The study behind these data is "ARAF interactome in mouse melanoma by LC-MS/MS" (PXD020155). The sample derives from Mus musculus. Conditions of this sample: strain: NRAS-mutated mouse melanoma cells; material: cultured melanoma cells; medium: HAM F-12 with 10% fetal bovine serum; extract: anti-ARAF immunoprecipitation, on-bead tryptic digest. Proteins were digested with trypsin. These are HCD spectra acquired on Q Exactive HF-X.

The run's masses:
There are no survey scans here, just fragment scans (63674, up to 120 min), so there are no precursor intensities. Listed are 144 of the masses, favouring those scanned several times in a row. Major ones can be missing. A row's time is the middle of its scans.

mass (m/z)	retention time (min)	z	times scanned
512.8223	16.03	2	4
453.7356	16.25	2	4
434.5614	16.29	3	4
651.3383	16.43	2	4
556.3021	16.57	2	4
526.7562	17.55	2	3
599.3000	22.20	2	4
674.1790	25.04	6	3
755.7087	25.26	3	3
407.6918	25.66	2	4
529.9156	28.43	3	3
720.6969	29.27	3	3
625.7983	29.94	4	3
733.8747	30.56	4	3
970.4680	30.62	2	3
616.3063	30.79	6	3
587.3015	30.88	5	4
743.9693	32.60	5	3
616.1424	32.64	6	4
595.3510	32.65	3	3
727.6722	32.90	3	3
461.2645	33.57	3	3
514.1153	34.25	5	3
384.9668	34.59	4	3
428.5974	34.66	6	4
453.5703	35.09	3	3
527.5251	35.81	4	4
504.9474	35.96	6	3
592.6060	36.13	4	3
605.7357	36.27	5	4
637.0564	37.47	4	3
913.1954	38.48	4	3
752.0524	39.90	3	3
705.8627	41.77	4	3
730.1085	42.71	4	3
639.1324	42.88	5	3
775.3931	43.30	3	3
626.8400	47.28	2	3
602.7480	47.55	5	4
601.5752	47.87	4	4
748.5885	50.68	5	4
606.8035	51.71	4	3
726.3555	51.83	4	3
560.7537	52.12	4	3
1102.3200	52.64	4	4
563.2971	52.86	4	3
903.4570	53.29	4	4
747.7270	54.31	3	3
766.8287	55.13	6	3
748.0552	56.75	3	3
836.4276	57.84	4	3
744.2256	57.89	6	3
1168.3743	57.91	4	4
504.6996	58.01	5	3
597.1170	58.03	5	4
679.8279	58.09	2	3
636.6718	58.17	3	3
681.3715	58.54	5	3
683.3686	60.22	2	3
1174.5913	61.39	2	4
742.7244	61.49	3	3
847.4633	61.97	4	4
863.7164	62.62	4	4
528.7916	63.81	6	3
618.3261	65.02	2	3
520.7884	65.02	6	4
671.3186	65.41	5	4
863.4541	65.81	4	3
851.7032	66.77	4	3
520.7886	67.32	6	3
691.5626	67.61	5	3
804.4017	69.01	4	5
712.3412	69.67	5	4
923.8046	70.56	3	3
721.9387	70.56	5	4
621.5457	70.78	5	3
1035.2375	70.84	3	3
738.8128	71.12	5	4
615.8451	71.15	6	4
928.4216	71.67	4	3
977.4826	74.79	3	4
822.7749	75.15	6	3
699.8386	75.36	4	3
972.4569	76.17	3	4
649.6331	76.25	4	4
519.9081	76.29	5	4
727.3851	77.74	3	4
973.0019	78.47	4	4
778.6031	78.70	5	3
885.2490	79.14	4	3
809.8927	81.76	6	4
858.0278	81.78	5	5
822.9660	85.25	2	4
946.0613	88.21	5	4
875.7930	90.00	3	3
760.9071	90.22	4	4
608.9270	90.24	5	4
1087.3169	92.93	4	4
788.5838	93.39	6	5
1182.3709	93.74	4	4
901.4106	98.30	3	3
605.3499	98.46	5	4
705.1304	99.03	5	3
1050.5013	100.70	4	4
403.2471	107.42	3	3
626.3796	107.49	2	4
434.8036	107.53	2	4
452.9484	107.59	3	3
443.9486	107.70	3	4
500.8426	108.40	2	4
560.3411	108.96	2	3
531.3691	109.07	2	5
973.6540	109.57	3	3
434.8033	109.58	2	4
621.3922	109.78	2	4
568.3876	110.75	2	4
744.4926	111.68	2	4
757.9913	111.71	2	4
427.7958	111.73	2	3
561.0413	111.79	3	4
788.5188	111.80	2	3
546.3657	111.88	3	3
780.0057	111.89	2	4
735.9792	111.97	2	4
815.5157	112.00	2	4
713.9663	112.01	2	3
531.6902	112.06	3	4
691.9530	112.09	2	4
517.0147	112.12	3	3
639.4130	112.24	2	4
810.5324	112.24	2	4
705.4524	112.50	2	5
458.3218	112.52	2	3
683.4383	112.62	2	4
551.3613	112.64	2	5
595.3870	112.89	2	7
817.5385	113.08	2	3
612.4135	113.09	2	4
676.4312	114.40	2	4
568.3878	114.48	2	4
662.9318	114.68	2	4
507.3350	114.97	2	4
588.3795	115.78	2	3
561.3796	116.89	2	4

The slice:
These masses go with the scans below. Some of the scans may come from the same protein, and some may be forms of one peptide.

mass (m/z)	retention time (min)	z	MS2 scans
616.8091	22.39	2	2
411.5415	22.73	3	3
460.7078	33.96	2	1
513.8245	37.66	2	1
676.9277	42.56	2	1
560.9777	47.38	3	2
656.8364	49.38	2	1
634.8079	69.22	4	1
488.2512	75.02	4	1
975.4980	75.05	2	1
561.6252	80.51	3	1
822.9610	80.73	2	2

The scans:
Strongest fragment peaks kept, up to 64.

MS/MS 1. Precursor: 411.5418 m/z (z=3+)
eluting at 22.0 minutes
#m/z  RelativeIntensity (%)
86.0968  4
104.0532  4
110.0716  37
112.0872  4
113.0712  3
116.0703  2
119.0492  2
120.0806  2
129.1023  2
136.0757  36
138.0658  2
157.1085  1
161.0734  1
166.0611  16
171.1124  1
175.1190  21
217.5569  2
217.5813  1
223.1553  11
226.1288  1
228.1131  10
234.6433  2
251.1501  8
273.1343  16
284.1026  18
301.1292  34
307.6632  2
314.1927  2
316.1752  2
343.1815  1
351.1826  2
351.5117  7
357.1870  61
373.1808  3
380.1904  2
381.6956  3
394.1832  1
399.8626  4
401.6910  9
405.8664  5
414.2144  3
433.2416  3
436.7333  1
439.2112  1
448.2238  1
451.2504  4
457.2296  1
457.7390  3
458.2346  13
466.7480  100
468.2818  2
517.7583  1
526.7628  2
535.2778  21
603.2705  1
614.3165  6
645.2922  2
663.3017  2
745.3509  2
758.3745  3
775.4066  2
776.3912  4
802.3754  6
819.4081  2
Assignments: 175.1190 = y1 +R; 468.2818 = y3 +HR; 234.6433 = y3++; 316.1752 = y4++ +Y; 381.6956 = y5++ +M; 819.4081 = y6 +G; 466.7480 = y7++ +L; 535.2778 = y8++ +H; 357.1870 = y8+++; 301.1292 = b2 +YH; 414.2144 = b3 +L; 157.1085 = y1-H2O; 314.1927 = y2-NH3; 451.2504 = y3-NH3; 226.1288 = y3-NH3++; 614.3165 = y4-NH3; 307.6632 = y4-NH3++; 745.3509 = y5-NH3; 373.1808 = y5-NH3++; 802.3754 = y6-NH3; 401.6910 = y6-NH3++; 458.2346 = y7-NH3++; 526.7628 = y8-NH3++; 273.1343 = a2; 405.8664 = parent-NH3+++; 171.1124 = int LG; 223.1553 = int HL-CO; 251.1501 = int HL; 439.2112 = int HLGM; 457.2296 = int YHR; 86.0968 = immonium L/I; 104.0532 = immonium M; 110.0716 = immonium H; 112.0872 = immonium R-NH3; 136.0757 = immonium Y
Suggested sequence: YHLGMYHRR [99%]
From: 2-oxoglutarate dehydrogenase complex component E1 (Ogdh, Q60597)

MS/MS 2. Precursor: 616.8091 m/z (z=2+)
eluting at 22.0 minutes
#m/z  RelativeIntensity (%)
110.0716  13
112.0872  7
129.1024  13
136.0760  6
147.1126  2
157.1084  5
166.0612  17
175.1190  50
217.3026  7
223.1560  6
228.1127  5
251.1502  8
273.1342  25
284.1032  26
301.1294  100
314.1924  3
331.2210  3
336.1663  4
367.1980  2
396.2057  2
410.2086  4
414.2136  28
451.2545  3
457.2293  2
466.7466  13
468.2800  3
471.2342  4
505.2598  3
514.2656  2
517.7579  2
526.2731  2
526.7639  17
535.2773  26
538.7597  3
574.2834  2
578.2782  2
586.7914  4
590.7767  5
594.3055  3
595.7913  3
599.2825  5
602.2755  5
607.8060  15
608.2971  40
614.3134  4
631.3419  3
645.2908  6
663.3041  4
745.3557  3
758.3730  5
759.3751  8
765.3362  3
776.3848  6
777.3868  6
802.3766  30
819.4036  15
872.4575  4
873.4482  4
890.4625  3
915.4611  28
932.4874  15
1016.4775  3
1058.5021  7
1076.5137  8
Same neutral mass as scan 1, in a different charge state and at about the same time. Recurring here: scan 1's b2, b3, y1, y3, y6, y7++ and y8++.
Assignments: 175.1190 = y1 +R; 331.2210 = y2 +R; 468.2800 = y3 +H; 631.3419 = y4 +Y; 819.4036 = y6 +GM; 410.2086 = y6++; 932.4874 = y7 +L; 466.7466 = y7++; 535.2773 = y8++ +H; 301.1294 = b2 +YH; 414.2136 = b3 +L; 471.2342 = b4 +G; 602.2755 = b5 +M; 765.3362 = b6 +Y; 1058.5021 = b8 +HR; 157.1084 = y1-H2O; 314.1924 = y2-NH3; 451.2545 = y3-NH3; 614.3134 = y4-NH3; 745.3557 = y5-NH3; 802.3766 = y6-NH3; 915.4611 = y7-NH3; 526.7639 = y8-NH3++; 396.2057 = b3-H2O; 273.1342 = a2; 574.2834 = a5; 607.8060 = parent-H2O++; 608.2971 = parent-NH3++; 223.1560 = int HL-CO; 251.1502 = int HL; 457.2293 = int YHR; 110.0716 = immonium H; 112.0872 = immonium R-NH3; 136.0760 = immonium Y
Suggested sequence: YHLGMYHRR [99%]
From: 2-oxoglutarate dehydrogenase complex component E1 (Ogdh, Q60597)

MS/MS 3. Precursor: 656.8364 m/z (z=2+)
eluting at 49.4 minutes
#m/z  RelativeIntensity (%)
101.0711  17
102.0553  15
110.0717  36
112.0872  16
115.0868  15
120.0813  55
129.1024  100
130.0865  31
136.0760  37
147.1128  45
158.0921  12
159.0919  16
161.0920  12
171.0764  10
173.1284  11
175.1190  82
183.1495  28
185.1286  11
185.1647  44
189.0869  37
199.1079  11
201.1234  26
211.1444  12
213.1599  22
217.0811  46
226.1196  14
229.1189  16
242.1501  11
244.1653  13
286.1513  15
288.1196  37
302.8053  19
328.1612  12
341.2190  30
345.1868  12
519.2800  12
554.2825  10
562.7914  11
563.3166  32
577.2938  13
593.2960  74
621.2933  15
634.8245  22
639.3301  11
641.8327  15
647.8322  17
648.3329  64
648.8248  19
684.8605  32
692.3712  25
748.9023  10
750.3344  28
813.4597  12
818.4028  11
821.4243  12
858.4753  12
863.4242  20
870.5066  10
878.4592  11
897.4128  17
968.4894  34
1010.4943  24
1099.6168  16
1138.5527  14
Assignments: 175.1190 = y1 +R; 692.3712 = y5; 821.4243 = y6 +E; 968.4894 = y7 +F; 562.7914 = y8++ +R; 189.0869 = b2 +ST; 345.1868 = b3 +R; 621.2933 = b5 +FE; 750.3344 = b6 +E; 897.4128 = b7 +F; 1010.4943 = b8 +L; 1138.5527 = b9 +Q; 158.0921 = y1-NH3; 286.1513 = y2-NH3; 554.2825 = y8-NH3++; 171.0764 = b2-H2O; 328.1612 = b3-NH3; 161.0920 = a2; 647.8322 = parent-H2O++; 648.3329 = parent-NH3++; 101.0711 = immonium Q; 102.0553 = immonium E; 112.0872 = immonium R-NH3; 120.0813 = immonium F
Suggested sequence: STRFEEFLQR [99%]
From: 2-oxoglutarate dehydrogenase complex component E1 (Ogdh, Q60597)

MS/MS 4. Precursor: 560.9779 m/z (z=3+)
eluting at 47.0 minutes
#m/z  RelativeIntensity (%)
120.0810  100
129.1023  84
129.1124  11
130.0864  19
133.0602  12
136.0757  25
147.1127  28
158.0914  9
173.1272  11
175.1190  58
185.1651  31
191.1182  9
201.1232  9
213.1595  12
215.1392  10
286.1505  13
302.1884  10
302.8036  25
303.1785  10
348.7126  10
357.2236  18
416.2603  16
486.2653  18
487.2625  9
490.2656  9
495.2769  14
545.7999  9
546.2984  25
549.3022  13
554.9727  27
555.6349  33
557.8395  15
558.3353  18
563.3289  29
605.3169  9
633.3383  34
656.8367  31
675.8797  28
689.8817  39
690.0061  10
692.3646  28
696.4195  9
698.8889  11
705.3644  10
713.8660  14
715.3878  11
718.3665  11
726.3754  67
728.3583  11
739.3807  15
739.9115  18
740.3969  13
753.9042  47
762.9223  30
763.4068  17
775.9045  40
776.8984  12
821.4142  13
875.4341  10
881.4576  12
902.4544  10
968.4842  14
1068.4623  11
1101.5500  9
Relative to scan 3, this peptide measures about 368.25 Da heavier. Shared peaks include that scan's y1, y5, y6 and y7.
Assignments: 175.1190 = y1 +R; 303.1785 = y2 +Q; 416.2603 = y3 +L; 563.3289 = y4 +F; 692.3646 = y5 +E; 821.4142 = y6 +E; 968.4842 = y7 +F; 656.8367 = y10++ +STR; 213.1595 = b2 +LV; 357.2236 = b6++; 495.2769 = b8++ +FE; 633.3383 = b10++ +EF; 689.8817 = b11++ +L; 753.9042 = b12++ +Q; 158.0914 = y1-NH3; 286.1505 = y2-NH3; 546.2984 = y4-NH3; 726.3754 = y11-NH3++; 775.9045 = y12-NH3++; 696.4195 = b6-NH3; 348.7126 = b6-NH3++; 185.1651 = a2; 554.9727 = parent-H2O+++; 120.0810 = immonium F; 129.1124 = immonium R
Suggested sequence: LVRSTRFEEFLQR [99%]
From: 2-oxoglutarate dehydrogenase complex component E1 (Ogdh, Q60597)

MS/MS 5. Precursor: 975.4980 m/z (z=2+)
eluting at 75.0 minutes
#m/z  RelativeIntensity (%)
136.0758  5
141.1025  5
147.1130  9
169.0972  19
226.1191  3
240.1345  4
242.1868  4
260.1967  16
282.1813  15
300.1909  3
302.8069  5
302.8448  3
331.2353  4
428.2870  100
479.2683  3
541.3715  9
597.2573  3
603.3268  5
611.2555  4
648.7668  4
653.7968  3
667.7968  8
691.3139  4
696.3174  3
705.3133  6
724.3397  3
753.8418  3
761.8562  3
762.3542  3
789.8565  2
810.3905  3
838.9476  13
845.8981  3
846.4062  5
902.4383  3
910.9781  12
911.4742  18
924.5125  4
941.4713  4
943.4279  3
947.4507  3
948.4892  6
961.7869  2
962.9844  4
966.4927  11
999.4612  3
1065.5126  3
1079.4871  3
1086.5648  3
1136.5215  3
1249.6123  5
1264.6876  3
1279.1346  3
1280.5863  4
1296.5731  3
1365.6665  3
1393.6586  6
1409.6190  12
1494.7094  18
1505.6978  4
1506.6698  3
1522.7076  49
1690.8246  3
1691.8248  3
Assignments: 147.1130 = y1 +K; 260.1967 = y2 +L; 331.2353 = y3 +A; 428.2870 = y4 +P; 541.3715 = y5 +I; 603.3268 = b5; 648.7668 = b9++; 1409.6190 = b10 +L; 705.3133 = b10++; 1522.7076 = b11 +I; 761.8562 = b11++; 810.3905 = b12++ +P; 845.8981 = b13++ +A; 902.4383 = b14++ +L; 242.1868 = y2-H2O; 696.3174 = b10-H2O++; 1494.7094 = a11; 966.4927 = parent-H2O++; 141.1025 = int PA-CO; 169.0972 = int PA; 282.1813 = int IPA; 762.3542 = b11++ isotope; 846.4062 = b13++ isotope
Suggested sequence: RFGLEGC[Glutathione]EVLIPALK [80%]
From: 2-oxoglutarate dehydrogenase complex component E1 (Ogdh, Q60597), if the peptide is right

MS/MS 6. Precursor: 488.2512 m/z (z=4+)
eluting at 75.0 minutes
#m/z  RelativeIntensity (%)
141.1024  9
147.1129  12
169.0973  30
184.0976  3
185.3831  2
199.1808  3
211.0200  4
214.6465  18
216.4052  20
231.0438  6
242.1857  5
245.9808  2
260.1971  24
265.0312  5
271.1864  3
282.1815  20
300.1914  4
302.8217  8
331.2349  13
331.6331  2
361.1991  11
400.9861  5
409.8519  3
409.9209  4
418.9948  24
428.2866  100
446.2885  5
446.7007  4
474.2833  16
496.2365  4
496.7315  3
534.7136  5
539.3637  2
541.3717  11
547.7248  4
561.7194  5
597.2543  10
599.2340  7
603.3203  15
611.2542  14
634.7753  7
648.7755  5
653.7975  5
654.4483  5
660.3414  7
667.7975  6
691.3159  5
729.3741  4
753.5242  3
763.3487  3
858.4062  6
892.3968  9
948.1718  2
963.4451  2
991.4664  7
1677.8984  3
Assignments: 147.1129 = y1 +K; 260.1971 = y2 +L; 331.2349 = y3 +A; 428.2866 = y4 +P; 214.6465 = y4++; 541.3717 = y5 +I; 271.1864 = y5++; 654.4483 = y6 +L; 753.5242 = y7 +V; 361.1991 = b3 +RFG; 474.2833 = b4 +L; 603.3203 = b5 +E; 660.3414 = b6 +G; 534.7136 = b7++ +C[Glutathione]; 599.2340 = b8++ +E; 648.7755 = b9++ +V; 242.1857 = y2-H2O; 446.2885 = a4; 141.1024 = int PA-CO; 169.0973 = int PA; 282.1815 = int IPA
Suggested sequence: RFGLEGC[Glutathione]EVLIPALK [80%]
From: 2-oxoglutarate dehydrogenase complex component E1 (Ogdh, Q60597), if the peptide is right

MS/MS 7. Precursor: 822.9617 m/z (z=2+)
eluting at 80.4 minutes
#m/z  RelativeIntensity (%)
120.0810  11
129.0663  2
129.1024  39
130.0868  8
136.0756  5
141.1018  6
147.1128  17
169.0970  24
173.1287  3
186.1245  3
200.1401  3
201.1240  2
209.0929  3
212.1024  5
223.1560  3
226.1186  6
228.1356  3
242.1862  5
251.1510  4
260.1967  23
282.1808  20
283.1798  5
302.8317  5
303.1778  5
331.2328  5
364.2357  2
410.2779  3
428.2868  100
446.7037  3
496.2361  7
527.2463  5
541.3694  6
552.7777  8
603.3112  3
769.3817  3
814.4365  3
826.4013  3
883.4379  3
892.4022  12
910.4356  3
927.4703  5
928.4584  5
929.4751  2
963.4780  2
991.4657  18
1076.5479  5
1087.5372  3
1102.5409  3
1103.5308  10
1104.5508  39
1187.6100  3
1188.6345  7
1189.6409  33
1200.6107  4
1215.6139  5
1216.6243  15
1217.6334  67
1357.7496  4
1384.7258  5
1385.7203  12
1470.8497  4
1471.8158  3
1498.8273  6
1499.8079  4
Assignments: 147.1128 = y1 +K; 260.1967 = y2 +L; 331.2328 = y3 +A; 428.2868 = y4 +P; 541.3694 = y5 +I; 892.4022 = b8; 446.7037 = b8++; 991.4657 = b9 +V; 496.2361 = b9++; 1104.5508 = b10 +L; 552.7777 = b10++; 1217.6334 = b11 +I; 1385.7203 = b13 +PA; 129.1024 = y1-H2O; 130.0868 = y1-NH3; 242.1862 = y2-H2O; 410.2779 = y4-H2O; 1200.6107 = b11-NH3; 1076.5479 = a10; 1189.6409 = a11; 141.1018 = int PA-CO; 169.0970 = int PA; 282.1808 = int IPA; 120.0810 = immonium F
Suggested sequence: RFGLEGCEVLIPALK [99%]
From: 2-oxoglutarate dehydrogenase complex component E1 (Ogdh, Q60597)

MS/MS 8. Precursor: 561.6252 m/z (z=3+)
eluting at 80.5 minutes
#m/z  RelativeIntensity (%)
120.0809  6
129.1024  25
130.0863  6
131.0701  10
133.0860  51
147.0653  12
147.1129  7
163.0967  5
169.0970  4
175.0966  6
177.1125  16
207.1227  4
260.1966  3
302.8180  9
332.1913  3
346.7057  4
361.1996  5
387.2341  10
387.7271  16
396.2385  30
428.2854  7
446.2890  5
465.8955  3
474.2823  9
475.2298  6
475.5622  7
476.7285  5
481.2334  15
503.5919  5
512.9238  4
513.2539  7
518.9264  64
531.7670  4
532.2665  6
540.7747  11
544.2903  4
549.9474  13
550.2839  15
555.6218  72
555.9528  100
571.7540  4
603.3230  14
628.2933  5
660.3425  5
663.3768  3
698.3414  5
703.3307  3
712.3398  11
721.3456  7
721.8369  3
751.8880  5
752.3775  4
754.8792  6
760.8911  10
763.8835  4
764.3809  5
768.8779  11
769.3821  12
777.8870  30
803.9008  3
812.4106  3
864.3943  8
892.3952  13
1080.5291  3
Assignments: -
Suggested sequence: no reliable match

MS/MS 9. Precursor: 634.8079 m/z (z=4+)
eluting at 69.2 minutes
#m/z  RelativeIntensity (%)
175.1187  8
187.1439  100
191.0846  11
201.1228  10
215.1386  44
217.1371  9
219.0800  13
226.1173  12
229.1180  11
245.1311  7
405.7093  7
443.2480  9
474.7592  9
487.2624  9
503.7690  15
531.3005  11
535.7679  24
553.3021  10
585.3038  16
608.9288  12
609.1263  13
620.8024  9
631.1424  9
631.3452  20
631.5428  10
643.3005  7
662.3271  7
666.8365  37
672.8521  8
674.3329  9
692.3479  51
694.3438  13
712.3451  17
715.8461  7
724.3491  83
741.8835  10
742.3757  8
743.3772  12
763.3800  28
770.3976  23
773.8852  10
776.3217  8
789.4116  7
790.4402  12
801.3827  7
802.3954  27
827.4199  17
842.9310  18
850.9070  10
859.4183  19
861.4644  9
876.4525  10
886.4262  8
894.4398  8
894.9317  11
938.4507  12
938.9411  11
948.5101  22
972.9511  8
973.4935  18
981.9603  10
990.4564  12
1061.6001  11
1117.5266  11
Assignments: 175.1187 = y1 +R; 405.7093 = y7++; 535.7679 = y9++ +IM[Oxidation]; 585.3038 = y10++ +V; 666.8365 = y11++ +Y; 724.3491 = y12++ +D; 773.8852 = y13++ +V; 802.3954 = y14++ +G; 859.4183 = y15++ +N; 894.9317 = y16++ +A; 938.4507 = y17++ +S; 981.9603 = y18++ +S; 215.1386 = b2 +TI; 443.2480 = b4 +ID; 990.4564 = b10; 503.7690 = y9-CH4SO++; 553.3021 = y10-CH4SO++; 692.3479 = y12-CH4SO++; 715.8461 = y12-NH3++; 741.8835 = y13-CH4SO++; 770.3976 = y14-CH4SO++; 827.4199 = y15-CH4SO++; 850.9070 = y15-NH3++; 886.4262 = y16-NH3++; 972.9511 = y18-H2O++; 801.3827 = b8-H2O; 187.1439 = a2; 191.0846 = int MS-CO; 201.1228 = int ID-CO; 219.0800 = int MS; 229.1180 = int ID
Suggested sequence: TIIDMSSANGVDYVIM[Oxidation]GMPHRGR [90%]; alternatively TIIDMSSANGVDYVIMGM[Oxidation]PHRGR [10%]
The doubt is over which residue is modified.
From: 2-oxoglutarate dehydrogenase complex component E1 (Ogdh, Q60597)

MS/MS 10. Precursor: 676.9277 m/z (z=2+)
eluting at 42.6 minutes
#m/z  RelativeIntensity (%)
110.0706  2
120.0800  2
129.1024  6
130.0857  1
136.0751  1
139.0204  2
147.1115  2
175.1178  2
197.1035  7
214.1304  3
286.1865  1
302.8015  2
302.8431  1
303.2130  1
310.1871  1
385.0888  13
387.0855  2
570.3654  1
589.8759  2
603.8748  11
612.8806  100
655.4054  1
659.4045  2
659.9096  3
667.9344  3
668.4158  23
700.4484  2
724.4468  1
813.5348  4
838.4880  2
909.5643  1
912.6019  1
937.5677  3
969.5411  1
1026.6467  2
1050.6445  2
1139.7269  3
Assignments: 147.1115 = y1 +K; 303.2130 = y2 +R; 700.4484 = y6; 813.5348 = y7 +L; 912.6019 = y8 +V; 1026.6467 = y9 +N; 1139.7269 = y10 +L; 570.3654 = y10++; 214.1304 = b2 +GR; 724.4468 = b7; 838.4880 = b8 +N; 937.5677 = b9 +V; 1050.6445 = b10 +I; 603.8748 = b11++ +R; 129.1024 = y1-H2O; 130.0857 = y1-NH3; 286.1865 = y2-NH3; 197.1035 = b2-NH3; 310.1871 = b3-NH3; 909.5643 = a9; 667.9344 = parent-H2O++; 668.4158 = parent-NH3++
Suggested sequence: GRLNVLANVIRK [99%]
From: 2-oxoglutarate dehydrogenase complex component E1 (Ogdh, Q60597)

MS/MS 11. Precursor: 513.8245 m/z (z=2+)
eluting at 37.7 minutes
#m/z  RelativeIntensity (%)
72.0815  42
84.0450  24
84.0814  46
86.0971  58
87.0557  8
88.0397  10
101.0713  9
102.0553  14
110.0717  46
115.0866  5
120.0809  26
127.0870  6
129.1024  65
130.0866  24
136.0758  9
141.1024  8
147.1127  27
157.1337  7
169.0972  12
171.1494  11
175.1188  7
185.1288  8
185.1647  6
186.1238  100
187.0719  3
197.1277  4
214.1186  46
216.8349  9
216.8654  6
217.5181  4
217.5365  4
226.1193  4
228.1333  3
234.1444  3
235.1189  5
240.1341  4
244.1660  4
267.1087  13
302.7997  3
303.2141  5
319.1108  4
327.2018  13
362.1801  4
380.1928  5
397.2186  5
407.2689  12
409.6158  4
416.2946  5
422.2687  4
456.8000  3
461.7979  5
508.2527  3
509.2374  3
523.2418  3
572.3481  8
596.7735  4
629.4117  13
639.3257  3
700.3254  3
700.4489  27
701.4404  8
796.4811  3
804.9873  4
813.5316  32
Relative to scan 10, the neutral mass is about 326.21 Da lighter. Shared peaks include that scan's y1, y2, y6 and y7. Moved by the same mass, divided by the ion's charge: that scan's y10++ to 407.2689 (y7++ here).
Assignments: 147.1127 = y1 +K; 303.2141 = y2 +R; 416.2946 = y3 +I; 629.4117 = y5 +NV; 700.4489 = y6 +A; 813.5316 = y7 +L; 407.2689 = y7++; 456.8000 = y8++ +V; 214.1186 = b2 +NV; 327.2018 = b3 +L; 129.1024 = y1-H2O; 130.0866 = y1-NH3; 87.0557 = a1; 186.1238 = a2; 157.1337 = int LA-CO; 185.1288 = int LA; 72.0815 = immonium V; 84.0814 = immonium K-NH3; 86.0971 = immonium L/I
Suggested sequence: NVLANVIRK [99%]
From: 2-oxoglutarate dehydrogenase complex component E1 (Ogdh, Q60597)

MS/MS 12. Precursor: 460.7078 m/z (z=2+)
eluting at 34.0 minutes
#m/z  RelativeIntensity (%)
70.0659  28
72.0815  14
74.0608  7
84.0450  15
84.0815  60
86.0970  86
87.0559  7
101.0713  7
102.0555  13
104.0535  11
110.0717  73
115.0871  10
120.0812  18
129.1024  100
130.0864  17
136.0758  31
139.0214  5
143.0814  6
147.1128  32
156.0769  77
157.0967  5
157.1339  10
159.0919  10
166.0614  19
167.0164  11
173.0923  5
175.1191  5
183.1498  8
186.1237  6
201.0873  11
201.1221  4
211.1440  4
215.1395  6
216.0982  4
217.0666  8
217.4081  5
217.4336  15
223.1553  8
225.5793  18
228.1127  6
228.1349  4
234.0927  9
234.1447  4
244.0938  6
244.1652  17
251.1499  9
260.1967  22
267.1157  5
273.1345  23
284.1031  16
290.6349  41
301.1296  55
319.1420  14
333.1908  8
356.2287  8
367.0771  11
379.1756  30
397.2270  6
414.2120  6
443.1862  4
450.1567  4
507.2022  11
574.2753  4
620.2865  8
Relative to scan 1, the neutral mass is about 312.20 Da lighter. The peaks in common include scan 1's b2 and b3. Moved by the same mass, divided by the ion's charge: that scan's y3 to 156.0769 (y1 here), y6 to 507.2022 (y4 here), y8++ to 379.1756 (y6++ here).
Assignments: 156.0769 = y1 +H; 319.1420 = y2 +Y; 507.2022 = y4 +GM; 620.2865 = y5 +L; 379.1756 = y6++ +H; 301.1296 = b2 +YH; 414.2120 = b3 +L; 273.1345 = a2; 86.0970 = immonium L/I; 104.0535 = immonium M; 110.0717 = immonium H; 136.0758 = immonium Y
Suggested sequence: YHLGMYH [95%]
From: 2-oxoglutarate dehydrogenase complex component E1 (Ogdh, Q60597)

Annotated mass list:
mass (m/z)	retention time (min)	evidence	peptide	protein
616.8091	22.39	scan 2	YHLGMYHRR	Ogdh
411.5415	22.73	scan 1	YHLGMYHRR	Ogdh
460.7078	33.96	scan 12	YHLGMYH	Ogdh
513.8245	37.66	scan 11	NVLANVIRK	Ogdh
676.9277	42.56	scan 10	GRLNVLANVIRK	Ogdh
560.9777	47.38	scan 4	LVRSTRFEEFLQR	Ogdh
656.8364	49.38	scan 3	STRFEEFLQR	Ogdh
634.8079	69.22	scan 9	TIIDMSSANGVDYVIM[Oxidation]GMPHRGR (site uncertain)	Ogdh
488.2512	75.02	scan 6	RFGLEGC[Glutathione]EVLIPALK (uncertain)	Ogdh, if the peptide is right
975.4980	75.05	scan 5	RFGLEGC[Glutathione]EVLIPALK (uncertain)	Ogdh, if the peptide is right
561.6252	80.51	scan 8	not assigned	-
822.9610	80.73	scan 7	RFGLEGCEVLIPALK	Ogdh

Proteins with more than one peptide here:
- Scans 1, 2, 3, 4, 7, 9, 10, 11 and 12: 8 peptides of 2-oxoglutarate dehydrogenase complex component E1 (Ogdh, Q60597). These scans cover residues 258-270, 277-324 and 349-357 of its 1023 residues. Scans 5 and 6 may belong here too.